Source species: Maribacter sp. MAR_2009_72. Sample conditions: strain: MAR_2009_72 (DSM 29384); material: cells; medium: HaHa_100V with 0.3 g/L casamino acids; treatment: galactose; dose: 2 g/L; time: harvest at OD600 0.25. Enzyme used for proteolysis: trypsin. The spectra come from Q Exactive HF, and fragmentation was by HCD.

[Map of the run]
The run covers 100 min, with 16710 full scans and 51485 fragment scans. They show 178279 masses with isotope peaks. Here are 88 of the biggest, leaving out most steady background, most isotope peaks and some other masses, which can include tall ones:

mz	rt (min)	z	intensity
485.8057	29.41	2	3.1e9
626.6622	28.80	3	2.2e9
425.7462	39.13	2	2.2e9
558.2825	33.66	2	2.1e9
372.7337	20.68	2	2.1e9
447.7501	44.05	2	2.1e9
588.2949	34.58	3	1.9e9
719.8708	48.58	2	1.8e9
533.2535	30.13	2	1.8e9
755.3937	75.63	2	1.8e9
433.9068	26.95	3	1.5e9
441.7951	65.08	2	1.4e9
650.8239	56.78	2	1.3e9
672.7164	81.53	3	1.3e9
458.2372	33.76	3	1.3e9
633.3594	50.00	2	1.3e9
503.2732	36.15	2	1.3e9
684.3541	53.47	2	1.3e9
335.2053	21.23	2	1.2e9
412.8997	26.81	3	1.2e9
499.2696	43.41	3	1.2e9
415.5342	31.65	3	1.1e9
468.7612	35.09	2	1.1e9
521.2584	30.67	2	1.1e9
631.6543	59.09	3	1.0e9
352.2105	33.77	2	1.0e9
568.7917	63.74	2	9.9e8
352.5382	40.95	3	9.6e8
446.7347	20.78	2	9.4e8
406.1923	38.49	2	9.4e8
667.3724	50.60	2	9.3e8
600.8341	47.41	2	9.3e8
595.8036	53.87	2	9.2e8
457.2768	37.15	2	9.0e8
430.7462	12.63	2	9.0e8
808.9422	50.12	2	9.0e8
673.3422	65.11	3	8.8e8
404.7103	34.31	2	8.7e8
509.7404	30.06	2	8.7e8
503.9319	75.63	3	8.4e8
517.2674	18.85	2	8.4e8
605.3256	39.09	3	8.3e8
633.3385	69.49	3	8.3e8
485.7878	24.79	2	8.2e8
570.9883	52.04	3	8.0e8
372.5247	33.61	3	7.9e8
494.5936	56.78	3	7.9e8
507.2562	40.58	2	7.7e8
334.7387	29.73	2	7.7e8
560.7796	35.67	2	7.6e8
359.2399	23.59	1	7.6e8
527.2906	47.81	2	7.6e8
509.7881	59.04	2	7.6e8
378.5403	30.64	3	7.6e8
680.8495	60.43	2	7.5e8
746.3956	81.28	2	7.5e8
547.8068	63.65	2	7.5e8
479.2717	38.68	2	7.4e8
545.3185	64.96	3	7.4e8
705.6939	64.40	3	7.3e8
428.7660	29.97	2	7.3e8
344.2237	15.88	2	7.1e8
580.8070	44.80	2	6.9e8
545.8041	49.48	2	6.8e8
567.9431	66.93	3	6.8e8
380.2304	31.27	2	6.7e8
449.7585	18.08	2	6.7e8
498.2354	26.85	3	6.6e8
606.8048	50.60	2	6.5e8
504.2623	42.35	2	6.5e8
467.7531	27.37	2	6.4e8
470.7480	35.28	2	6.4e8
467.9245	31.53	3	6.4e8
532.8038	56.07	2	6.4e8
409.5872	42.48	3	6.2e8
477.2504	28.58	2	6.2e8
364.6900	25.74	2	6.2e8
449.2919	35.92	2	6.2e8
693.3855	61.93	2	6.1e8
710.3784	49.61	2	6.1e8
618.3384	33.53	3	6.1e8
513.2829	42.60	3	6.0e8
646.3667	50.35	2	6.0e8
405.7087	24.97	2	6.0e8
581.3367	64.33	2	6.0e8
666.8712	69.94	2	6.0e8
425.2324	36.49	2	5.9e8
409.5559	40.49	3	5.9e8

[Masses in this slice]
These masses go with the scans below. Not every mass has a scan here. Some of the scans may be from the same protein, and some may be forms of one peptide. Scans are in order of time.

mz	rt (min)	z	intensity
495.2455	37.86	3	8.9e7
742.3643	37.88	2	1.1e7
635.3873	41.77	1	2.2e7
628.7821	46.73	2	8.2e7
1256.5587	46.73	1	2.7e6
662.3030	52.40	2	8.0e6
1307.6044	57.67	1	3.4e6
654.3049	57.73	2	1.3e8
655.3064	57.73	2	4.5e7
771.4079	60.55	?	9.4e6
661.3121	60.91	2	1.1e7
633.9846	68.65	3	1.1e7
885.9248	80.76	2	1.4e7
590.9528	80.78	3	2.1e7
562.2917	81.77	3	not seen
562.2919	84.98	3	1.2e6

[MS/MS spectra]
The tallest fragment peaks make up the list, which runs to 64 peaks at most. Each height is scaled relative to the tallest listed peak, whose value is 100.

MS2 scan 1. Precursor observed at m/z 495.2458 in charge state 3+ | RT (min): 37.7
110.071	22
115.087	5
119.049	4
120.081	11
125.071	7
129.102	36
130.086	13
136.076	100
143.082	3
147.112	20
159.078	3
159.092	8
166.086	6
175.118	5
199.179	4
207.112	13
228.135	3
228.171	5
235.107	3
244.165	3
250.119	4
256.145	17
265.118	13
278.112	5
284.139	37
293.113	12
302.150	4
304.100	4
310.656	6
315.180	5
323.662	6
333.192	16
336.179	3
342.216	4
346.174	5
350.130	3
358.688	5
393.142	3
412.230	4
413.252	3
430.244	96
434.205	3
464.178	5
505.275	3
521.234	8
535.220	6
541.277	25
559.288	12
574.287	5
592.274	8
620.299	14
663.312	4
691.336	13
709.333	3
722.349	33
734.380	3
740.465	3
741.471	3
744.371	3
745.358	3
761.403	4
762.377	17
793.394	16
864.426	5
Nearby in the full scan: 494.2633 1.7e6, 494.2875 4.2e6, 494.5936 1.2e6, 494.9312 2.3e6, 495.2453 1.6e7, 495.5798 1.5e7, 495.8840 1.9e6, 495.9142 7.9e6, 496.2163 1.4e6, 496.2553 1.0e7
Interpreted peaks: y1+ +K at 147.112, y2+ +W at 333.192, y3+ +P at 430.244, y4+ +E at 559.288, y5+ +Y at 722.349, y6+ +A at 793.394, y7+ +A at 864.426, b2+ +VK at 228.171, b3+ +N at 342.216, b4+ +Y at 505.275, b5+ +D at 620.299, b5++ at 310.656, b6+ +A at 691.336, b6++ at 346.174, b7+ +A at 762.377, y1-H2O+ at 129.102, y1-NH3+ at 130.086, y2-H2O+ at 315.180, y3-NH3++ at 207.112, y4-H2O+ at 541.277, b7-H2O+ at 744.371, b7-NH3+ at 745.358, a7+ at 734.380, AA-CO internal at 115.087, AA internal at 143.082, AY internal at 235.107, NY-CO internal at 250.119, PW-CO internal at 256.145, YE-CO internal at 265.118, NY internal at 278.112, PW internal at 284.139, YE internal at 293.113, NYD internal at 393.142, NYDA internal at 464.178, KNYD internal at 521.234, Y immonium at 136.076, W immonium at 159.092
Plausible peptides:
* VKNYDAAYEPWK (0.99)
Source protein: a variant or close relative of Uncharacterized protein (SAMN05192540_0664, A0A1H4JZP9, Maribacter dokdonensis)

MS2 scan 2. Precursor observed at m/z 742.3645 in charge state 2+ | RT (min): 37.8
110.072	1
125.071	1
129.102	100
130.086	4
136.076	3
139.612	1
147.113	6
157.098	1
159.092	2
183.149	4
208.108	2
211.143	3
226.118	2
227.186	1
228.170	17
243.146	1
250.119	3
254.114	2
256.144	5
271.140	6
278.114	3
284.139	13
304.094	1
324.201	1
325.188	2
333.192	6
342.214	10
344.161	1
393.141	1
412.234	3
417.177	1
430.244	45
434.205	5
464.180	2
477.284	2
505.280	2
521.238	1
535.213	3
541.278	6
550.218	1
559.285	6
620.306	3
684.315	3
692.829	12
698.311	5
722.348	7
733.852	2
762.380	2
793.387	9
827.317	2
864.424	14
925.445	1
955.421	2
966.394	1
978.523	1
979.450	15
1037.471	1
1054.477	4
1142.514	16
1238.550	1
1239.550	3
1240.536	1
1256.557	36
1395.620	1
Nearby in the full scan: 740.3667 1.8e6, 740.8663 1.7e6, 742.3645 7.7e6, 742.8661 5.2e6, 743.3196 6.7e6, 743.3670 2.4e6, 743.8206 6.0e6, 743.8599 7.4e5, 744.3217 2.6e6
Same neutral mass as scan 1, at another charge and at about the same time. Shared peaks include scan 1's b7+, y1+, y2+, y3+, y4+, y5+, y6+ and y7+.
Interpreted peaks: y1+ +K at 147.113, y2+ +W at 333.192, y3+ +P at 430.244, y4+ +E at 559.285, y5+ +Y at 722.348, y6+ +A at 793.387, y7+ +A at 864.424, y8+ +D at 979.450, y9+ +Y at 1142.514, y10+ +N at 1256.557, y11++ +K at 692.829, b2+ +VK at 228.170, b3+ +N at 342.214, b4+ +Y at 505.280, b5+ +D at 620.306, b7+ +AA at 762.380, b8+ +Y at 925.445, b9+ +E at 1054.477, y1-H2O+ at 129.102, y1-NH3+ at 130.086, y3-H2O+ at 412.234, y4-H2O+ at 541.278, y10-H2O+ at 1238.550, y11-NH3++ at 684.315, b2-NH3+ at 211.143, b3-H2O+ at 324.201, b3-NH3+ at 325.188, a4+ at 477.284, p-NH3++ at 733.852, KN internal at 243.146, NY-CO internal at 250.119, PW-CO internal at 256.144, NY internal at 278.114, PW internal at 284.139, NYD internal at 393.141, NYDA internal at 464.180, KNYD internal at 521.238, Y immonium at 136.076, W immonium at 159.092
Plausible peptides:
* VKNYDAAYEPWK (0.99)
Source protein: a variant or close relative of Uncharacterized protein (SAMN05192540_0664, A0A1H4JZP9, Maribacter dokdonensis)

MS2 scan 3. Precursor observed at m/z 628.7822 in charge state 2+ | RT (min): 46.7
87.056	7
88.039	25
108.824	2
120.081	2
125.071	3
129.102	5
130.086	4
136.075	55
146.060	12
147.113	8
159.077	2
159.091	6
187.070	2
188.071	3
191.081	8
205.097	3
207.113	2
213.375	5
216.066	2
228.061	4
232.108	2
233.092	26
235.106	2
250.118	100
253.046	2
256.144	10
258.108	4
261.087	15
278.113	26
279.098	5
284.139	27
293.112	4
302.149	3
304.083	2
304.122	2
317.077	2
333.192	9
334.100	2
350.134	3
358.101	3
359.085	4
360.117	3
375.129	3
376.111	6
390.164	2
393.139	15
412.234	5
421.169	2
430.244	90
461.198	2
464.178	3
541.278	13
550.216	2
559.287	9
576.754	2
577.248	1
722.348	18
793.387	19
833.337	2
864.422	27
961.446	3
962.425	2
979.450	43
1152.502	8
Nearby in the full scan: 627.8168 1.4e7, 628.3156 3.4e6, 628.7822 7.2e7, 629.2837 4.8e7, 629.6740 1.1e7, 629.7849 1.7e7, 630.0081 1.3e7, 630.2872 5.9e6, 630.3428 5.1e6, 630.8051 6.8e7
Relative to scan 2, this peptide measures about 227.16 Da lighter. The peaks in common include scan 2's y1+, y2+, y3+, y4+, y5+, y6+, y7+ and y8+. Shifted by that mass: scan 2's b4+ to 278.113 (b2+ here), b5+ to 393.139 (b3+ here).
Interpreted peaks: y1+ +K at 147.113, y2+ +W at 333.192, y3+ +P at 430.244, y4+ +E at 559.287, y5+ +Y at 722.348, y6+ +A at 793.387, y7+ +A at 864.422, y8+ +D at 979.450, b2+ +NY at 278.113, b3+ +D at 393.139, b4+ +A at 464.178, y1-H2O+ at 129.102, y1-NH3+ at 130.086, y3-H2O+ at 412.234, y4-H2O+ at 541.278, y8-H2O+ at 961.446, y8-NH3+ at 962.425, b2-NH3+ at 261.087, b3-H2O+ at 375.129, b3-NH3+ at 376.111, a1+ at 87.056, a2+ at 250.118, DA-CO internal at 159.077, DA internal at 187.070, AY-CO internal at 207.113, AY internal at 235.106, PW-CO internal at 256.144, DAA internal at 258.108, YD internal at 279.098, PW internal at 284.139, YE internal at 293.112, YDA internal at 350.134, YEP internal at 390.164, YDAA internal at 421.169, D immonium at 88.039, Y immonium at 136.075, W immonium at 159.091
Plausible peptides:
* NYDAAYEPWK (0.99)
Source protein: a variant or close relative of Uncharacterized protein (SAMN05192540_0664, A0A1H4JZP9, Maribacter dokdonensis)

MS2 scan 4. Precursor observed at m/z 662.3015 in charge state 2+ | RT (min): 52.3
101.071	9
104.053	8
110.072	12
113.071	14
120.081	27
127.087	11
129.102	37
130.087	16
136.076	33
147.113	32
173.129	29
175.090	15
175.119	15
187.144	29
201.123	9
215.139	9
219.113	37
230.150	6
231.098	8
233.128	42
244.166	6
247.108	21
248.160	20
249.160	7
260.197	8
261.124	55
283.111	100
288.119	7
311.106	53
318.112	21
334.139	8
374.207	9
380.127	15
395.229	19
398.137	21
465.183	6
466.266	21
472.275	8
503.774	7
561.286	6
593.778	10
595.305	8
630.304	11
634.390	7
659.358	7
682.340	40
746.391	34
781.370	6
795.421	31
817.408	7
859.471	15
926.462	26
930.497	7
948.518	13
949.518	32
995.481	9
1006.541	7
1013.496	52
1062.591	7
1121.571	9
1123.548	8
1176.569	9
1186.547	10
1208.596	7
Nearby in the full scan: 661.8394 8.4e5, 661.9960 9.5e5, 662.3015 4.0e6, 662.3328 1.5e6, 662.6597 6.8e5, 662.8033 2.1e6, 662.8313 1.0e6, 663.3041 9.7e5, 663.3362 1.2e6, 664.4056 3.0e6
Interpreted peaks: y1+ +K at 147.113, y2+ +T at 248.160, y3+ +F at 395.229, y4+ +A at 466.266, y5+ +E at 595.305, y6+ +S at 682.340, y7+ +L at 795.421, y8+ +M at 926.462, y9+ +S at 1013.496, y10+ +Y at 1176.569, b2+ +M(ox)Y at 311.106, b3+ +S at 398.137, y1-H2O+ at 129.102, y1-NH3+ at 130.087, y2-H2O+ at 230.150, y9-H2O+ at 995.481, b2-CH4SO+ at 247.108, b3-CH4SO+ at 334.139, b3-H2O+ at 380.127, b4-CH4SO+ at 465.183, a2+ at 283.111, p-CH4SO++ at 630.304, LS-CO internal at 173.129, LS internal at 201.123, AF internal at 219.113, SEA internal at 288.119, M immonium at 104.053, F immonium at 120.081, Y immonium at 136.076
Plausible peptides:
* M(ox)YSMLSEAFTK (0.99)
Source protein: Uncharacterized protein (SAMN05192540_0664, A0A1H4JZP9, Maribacter dokdonensis)

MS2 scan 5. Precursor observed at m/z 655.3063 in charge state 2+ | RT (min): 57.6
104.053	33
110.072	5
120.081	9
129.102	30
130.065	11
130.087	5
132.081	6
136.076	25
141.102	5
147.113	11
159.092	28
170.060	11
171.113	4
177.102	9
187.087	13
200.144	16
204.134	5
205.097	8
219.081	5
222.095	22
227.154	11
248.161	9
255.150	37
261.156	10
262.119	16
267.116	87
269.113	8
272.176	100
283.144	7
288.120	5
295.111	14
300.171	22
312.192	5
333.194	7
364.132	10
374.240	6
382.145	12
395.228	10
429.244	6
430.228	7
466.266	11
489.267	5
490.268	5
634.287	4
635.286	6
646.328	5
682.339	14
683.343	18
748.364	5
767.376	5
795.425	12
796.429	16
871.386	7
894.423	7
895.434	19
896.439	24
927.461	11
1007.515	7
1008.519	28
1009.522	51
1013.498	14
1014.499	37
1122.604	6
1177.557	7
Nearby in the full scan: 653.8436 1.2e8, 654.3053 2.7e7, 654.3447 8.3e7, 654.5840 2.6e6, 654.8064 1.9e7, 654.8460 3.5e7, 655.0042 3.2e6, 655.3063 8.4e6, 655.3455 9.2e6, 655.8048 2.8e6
Interpreted peaks: y1+ +K at 147.113, y2+ +T at 248.161, y3+ +F at 395.228, y4+ +A at 466.266, y6+ +SE at 682.339, y7+ +L at 795.425, y9+ +SM at 1013.498, b2+ +MY at 295.111, b3+ +S at 382.145, y1-H2O+ at 129.102, y1-NH3+ at 130.087, b3-H2O+ at 364.132, a2+ at 267.116, SEA internal at 288.120, M immonium at 104.053, F immonium at 120.081, Y immonium at 136.076, y6+ isotope at 683.343, y7+ isotope at 796.429, y9+ isotope at 1014.499
Plausible peptides:
* MYSMLSEAFTK picked at isotope +2 (0.99)
Source protein: Uncharacterized protein (SAMN05192540_0664, A0A1H4JZP9, Maribacter dokdonensis)

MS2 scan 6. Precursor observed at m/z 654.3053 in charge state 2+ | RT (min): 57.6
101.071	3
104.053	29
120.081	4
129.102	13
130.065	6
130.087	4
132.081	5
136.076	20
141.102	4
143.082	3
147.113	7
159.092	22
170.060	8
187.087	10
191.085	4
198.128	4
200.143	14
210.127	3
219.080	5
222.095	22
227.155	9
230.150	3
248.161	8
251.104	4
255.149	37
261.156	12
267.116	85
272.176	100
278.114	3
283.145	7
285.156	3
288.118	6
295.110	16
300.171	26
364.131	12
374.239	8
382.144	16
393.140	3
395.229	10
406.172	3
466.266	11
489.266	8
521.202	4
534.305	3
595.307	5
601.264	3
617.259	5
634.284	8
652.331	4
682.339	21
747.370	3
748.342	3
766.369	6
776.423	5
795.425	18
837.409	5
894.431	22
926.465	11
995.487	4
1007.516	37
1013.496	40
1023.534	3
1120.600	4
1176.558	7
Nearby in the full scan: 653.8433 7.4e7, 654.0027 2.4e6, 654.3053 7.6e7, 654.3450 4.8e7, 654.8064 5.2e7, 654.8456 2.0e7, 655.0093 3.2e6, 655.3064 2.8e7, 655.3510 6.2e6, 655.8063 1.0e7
Against scan 4, this peptide measures about 15.99 Da lighter. Shared peaks include that scan's y3+, y4+, y5+, y6+, y7+, y8+, y9+ and y10+. Shifted by that mass: that scan's b2+ to 295.110, b3+ to 382.144.
Interpreted peaks: y1+ +K at 147.113, y2+ +T at 248.161, y3+ +F at 395.229, y4+ +A at 466.266, y5+ +E at 595.307, y6+ +S at 682.339, y7+ +L at 795.425, y8+ +M at 926.465, y9+ +S at 1013.496, y10+ +Y at 1176.558, b2+ +MY at 295.110, b3+ +S at 382.144, y1-H2O+ at 129.102, y1-NH3+ at 130.087, y2-H2O+ at 230.150, y9-H2O+ at 995.487, b3-H2O+ at 364.131, a2+ at 267.116, SM-CO internal at 191.085, SM internal at 219.080, YS internal at 251.104, SEA internal at 288.118, M immonium at 104.053, F immonium at 120.081, Y immonium at 136.076
Plausible peptides:
* MYSMLSEAFTK (0.99)
Source protein: Uncharacterized protein (SAMN05192540_0664, A0A1H4JZP9, Maribacter dokdonensis)
Likely co-fragmented peptide: WILGANYDINK (2+, m/z 653.84): y2+ at 261.156, b2+ at 300.171, y3+ at 374.239, y4+ at 489.266, y5+ at 652.331, y6+ at 766.369, y7+ at 837.409, y8+ at 894.431, y9+ at 1007.516, y10+ at 1120.600

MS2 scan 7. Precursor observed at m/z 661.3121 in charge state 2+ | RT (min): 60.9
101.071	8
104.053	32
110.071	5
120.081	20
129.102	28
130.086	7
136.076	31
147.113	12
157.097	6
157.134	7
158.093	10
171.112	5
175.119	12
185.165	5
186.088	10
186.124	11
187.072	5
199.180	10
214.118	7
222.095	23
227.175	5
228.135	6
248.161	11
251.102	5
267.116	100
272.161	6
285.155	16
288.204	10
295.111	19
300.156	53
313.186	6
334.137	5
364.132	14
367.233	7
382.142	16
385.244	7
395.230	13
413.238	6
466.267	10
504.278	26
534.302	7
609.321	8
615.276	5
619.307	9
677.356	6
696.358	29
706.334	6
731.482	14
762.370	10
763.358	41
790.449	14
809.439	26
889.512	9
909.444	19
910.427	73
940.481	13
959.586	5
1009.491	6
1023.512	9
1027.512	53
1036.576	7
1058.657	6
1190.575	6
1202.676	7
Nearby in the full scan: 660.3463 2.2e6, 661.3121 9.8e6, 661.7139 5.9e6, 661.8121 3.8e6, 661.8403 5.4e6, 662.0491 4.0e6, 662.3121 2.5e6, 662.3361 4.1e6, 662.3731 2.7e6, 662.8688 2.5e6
Relative to scan 6, this peptide measures about 14.01 Da heavier. Recurring here: that scan's b2+, b3+, y1+, y2+, y3+ and y4+. Shifted by that mass: scan 6's y5+ to 609.321, y6+ to 696.358, y7+ to 809.439, y8+ to 940.481, y9+ to 1027.512.
Interpreted peaks: y1+ +K at 147.113, y2+ +T at 248.161, y3+ +F at 395.230, y4+ +A at 466.267, y5+ +E(me) at 609.321, y6+ +S at 696.358, y7+ +L at 809.439, y8+ +M at 940.481, y9+ +S at 1027.512, y10+ +Y at 1190.575, b2+ +MY at 295.111, b3+ +S at 382.142, y1-H2O+ at 129.102, y1-NH3+ at 130.086, y9-H2O+ at 1009.491, b3-H2O+ at 364.132, a2+ at 267.116, YS internal at 251.102, M immonium at 104.053, F immonium at 120.081, Y immonium at 136.076
Plausible peptides:
* MYSMLSE(me)AFTK (0.90)
Source protein: Uncharacterized protein (SAMN05192540_0664, A0A1H4JZP9, Maribacter dokdonensis)

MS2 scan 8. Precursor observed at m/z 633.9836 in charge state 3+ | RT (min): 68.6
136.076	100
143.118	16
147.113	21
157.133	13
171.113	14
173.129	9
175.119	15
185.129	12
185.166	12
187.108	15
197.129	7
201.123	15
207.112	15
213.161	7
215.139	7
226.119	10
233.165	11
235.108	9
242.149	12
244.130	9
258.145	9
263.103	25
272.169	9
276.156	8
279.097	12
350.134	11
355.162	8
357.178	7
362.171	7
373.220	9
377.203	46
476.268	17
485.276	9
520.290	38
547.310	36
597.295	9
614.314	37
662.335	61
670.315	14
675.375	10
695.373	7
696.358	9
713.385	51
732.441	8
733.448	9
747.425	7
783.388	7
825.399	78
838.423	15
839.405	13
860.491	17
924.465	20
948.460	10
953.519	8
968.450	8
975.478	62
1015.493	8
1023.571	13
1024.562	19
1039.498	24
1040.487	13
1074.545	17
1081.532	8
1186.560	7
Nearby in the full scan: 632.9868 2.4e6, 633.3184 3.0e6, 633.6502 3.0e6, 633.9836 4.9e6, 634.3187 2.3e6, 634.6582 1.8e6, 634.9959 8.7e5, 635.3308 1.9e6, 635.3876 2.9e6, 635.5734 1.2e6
Interpreted peaks: y1+ +K at 147.113, y2+ +E at 276.156, y3+ +T at 377.203, y4+ +V at 476.268, y5+ +A at 547.310, y6+ +D at 662.335, y7+ +Y at 825.399, y8+ +V at 924.465, y9+ +D at 1039.498, y10+ +F at 1186.560, b2+ +KD at 244.130, b4+ +LQ at 485.276, b5+ +E at 614.314, b6+ +V at 713.385, b8+ +FD at 975.478, b9+ +V at 1074.545, y2-H2O+ at 258.145, b2-H2O+ at 226.119, b5-NH3+ at 597.295, b6-H2O+ at 695.373, b6-NH3+ at 696.358, AV-CO internal at 143.118, AV internal at 171.113, VT-CO internal at 173.129, VT internal at 201.123, FD-CO internal at 235.108, LQ internal at 242.149, FD internal at 263.103, YD internal at 279.097, YDA internal at 350.134, DLQ internal at 357.178, VFD internal at 362.171, Y immonium at 136.076
Plausible peptides:
* KDLQEVFDVYDAVTEK picked at isotope +1 (0.99)
Source protein: Uncharacterized protein (SAMN05192540_0664, A0A1H4JZP9, Maribacter dokdonensis)

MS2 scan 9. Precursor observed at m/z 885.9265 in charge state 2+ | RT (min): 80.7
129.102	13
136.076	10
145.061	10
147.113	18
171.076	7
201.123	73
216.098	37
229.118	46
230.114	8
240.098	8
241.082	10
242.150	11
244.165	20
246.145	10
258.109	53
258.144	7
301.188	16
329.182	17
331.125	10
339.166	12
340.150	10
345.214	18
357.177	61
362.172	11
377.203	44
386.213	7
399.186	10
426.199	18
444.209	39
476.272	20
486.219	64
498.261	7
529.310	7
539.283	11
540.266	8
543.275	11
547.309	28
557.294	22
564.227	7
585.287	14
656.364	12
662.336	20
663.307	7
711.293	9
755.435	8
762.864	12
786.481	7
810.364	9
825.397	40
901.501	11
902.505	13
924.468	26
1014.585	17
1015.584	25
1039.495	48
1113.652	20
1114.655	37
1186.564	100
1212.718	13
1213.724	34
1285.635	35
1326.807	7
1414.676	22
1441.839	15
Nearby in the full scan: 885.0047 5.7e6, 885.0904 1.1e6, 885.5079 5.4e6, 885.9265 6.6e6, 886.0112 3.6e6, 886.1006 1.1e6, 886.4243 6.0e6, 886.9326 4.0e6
Interpreted peaks: y1+ +K at 147.113, y3+ +TE at 377.203, y4+ +V at 476.272, y5+ +A at 547.309, y6+ +D at 662.336, y7+ +Y at 825.397, y8+ +V at 924.468, y9+ +D at 1039.495, y10+ +F at 1186.564, y11+ +V at 1285.635, y12+ +E at 1414.676, b2+ +DL at 229.118, b3+ +Q at 357.177, b4+ +E at 486.219, b5+ +V at 585.287, y1-H2O+ at 129.102, y2-H2O+ at 258.144, y13-H2O++ at 762.864, b3-H2O+ at 339.166, b3-NH3+ at 340.150, a2+ at 201.123, a3+ at 329.182, a5+ at 557.294, QE-CO internal at 230.114, QE-H2O internal at 240.098, LQ internal at 242.150, QE internal at 258.109, VFD internal at 362.172, Y immonium at 136.076
Plausible peptides:
* DLQEVFDVYDAVTEK (0.99)
Source protein: Uncharacterized protein (SAMN05192540_0664, A0A1H4JZP9, Maribacter dokdonensis)

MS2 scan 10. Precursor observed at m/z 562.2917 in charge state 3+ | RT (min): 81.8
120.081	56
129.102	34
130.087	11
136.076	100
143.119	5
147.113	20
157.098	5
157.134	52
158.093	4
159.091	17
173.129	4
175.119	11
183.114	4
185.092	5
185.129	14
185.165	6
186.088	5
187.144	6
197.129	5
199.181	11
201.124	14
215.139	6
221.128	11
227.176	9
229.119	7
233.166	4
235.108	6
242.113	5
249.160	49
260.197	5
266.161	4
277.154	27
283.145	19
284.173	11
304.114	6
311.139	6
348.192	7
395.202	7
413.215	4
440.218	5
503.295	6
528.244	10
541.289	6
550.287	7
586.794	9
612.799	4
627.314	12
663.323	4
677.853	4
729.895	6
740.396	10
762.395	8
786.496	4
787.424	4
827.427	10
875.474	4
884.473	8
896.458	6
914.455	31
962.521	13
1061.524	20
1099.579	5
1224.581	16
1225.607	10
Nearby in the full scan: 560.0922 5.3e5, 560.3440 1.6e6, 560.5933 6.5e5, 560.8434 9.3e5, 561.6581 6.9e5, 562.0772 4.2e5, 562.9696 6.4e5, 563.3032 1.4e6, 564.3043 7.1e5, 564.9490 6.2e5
Interpreted peaks: y1+ +K at 147.113, y2+ +H at 284.173, y3+ +E at 413.215, y4+ +D at 528.244, y5+ +V at 627.314, y6+ +L at 740.396, y7+ +S at 827.427, y8+ +S at 914.455, y9+ +F at 1061.524, y10+ +Y at 1224.581, y10++ at 612.799, b2+ +AL at 185.129, b3+ +Y at 348.192, y1-H2O+ at 129.102, y1-NH3+ at 130.087, y2-H2O+ at 266.161, y3-H2O+ at 395.202, a2+ at 157.134, SL-CO internal at 173.129, SL-H2O internal at 183.114, SL internal at 201.124, FS internal at 235.108, LY-CO internal at 249.160, LY internal at 277.154, YF-CO internal at 283.145, YF internal at 311.139, YIY internal at 440.218, F immonium at 120.081, Y immonium at 136.076
Plausible peptides:
* ALYIYFSSLVDEHK (0.99)
Source protein: Uncharacterized protein (SAMN05192540_0664, A0A1H4JZP9, Maribacter dokdonensis)

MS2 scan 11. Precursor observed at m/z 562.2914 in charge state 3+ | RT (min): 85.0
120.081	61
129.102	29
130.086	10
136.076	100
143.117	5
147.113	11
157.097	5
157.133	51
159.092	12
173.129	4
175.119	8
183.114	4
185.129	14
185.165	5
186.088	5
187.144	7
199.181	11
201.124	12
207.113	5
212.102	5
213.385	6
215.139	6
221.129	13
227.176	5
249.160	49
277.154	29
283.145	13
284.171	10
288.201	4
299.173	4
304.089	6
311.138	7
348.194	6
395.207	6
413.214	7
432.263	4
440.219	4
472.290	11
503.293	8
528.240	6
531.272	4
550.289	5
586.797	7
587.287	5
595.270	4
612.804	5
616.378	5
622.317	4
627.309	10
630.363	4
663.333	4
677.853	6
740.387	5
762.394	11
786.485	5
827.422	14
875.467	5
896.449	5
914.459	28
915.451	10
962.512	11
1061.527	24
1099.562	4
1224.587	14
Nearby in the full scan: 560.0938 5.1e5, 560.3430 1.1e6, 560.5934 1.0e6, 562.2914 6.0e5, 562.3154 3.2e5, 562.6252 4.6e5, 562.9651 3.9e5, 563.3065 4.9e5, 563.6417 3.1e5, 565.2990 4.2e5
The same precursor as scan 10, but 3 min later. Recurring here: that scan's y4+, y5+, y6+, y7+, y8+, y9+, y10+ and y10++.
Interpreted peaks: y1+ +K at 147.113, y2+ +H at 284.171, y3+ +E at 413.214, y3++ at 207.113, y4+ +D at 528.240, y5+ +V at 627.309, y6+ +L at 740.387, y7+ +S at 827.422, y8+ +S at 914.459, y9+ +F at 1061.527, y9++ at 531.272, y10+ +Y at 1224.587, y10++ at 612.804, b2+ +AL at 185.129, b3+ +Y at 348.194, y1-H2O+ at 129.102, y1-NH3+ at 130.086, y3-H2O+ at 395.207, y8-H2O+ at 896.449, a2+ at 157.133, SL-CO internal at 173.129, SL-H2O internal at 183.114, SL internal at 201.124, LY-CO internal at 249.160, LY internal at 277.154, YF-CO internal at 283.145, YF internal at 311.138, YIY internal at 440.219, YIYF internal at 587.287, F immonium at 120.081, Y immonium at 136.076
Plausible peptides:
* ALYIYFSSLVDEHK (0.99)
Source protein: Uncharacterized protein (SAMN05192540_0664, A0A1H4JZP9, Maribacter dokdonensis)

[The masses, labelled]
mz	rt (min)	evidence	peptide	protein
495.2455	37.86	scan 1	VKNYDAAYEPWK	a variant or close relative of Uncharacterized protein (A0A1H4JZP9)
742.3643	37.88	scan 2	VKNYDAAYEPWK	a variant or close relative of Uncharacterized protein (A0A1H4JZP9)
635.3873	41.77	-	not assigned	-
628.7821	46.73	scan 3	NYDAAYEPWK	a variant or close relative of Uncharacterized protein (A0A1H4JZP9)
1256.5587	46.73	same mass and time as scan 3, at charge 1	NYDAAYEPWK	a variant or close relative of Uncharacterized protein (A0A1H4JZP9)
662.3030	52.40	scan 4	M(ox)YSMLSEAFTK	Uncharacterized protein (A0A1H4JZP9)
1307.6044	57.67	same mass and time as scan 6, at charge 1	MYSMLSEAFTK	Uncharacterized protein (A0A1H4JZP9)
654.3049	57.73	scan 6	MYSMLSEAFTK	Uncharacterized protein (A0A1H4JZP9)
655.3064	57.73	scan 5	MYSMLSEAFTK picked at isotope +2	Uncharacterized protein (A0A1H4JZP9)
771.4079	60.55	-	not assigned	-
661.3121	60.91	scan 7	MYSMLSE(me)AFTK	Uncharacterized protein (A0A1H4JZP9)
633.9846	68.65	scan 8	KDLQEVFDVYDAVTEK picked at isotope +1	Uncharacterized protein (A0A1H4JZP9)
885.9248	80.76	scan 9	DLQEVFDVYDAVTEK	Uncharacterized protein (A0A1H4JZP9)
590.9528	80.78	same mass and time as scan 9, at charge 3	DLQEVFDVYDAVTEK	Uncharacterized protein (A0A1H4JZP9)
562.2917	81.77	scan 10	ALYIYFSSLVDEHK	Uncharacterized protein (A0A1H4JZP9)
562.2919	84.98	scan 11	ALYIYFSSLVDEHK	Uncharacterized protein (A0A1H4JZP9)

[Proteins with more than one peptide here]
- Scans 1, 2, 3, 4, 5, 6, 7, 8, 9, 10 and 11: 6 peptides of Uncharacterized protein (SAMN05192540_0664, A0A1H4JZP9, Maribacter dokdonensis) or of its close relatives.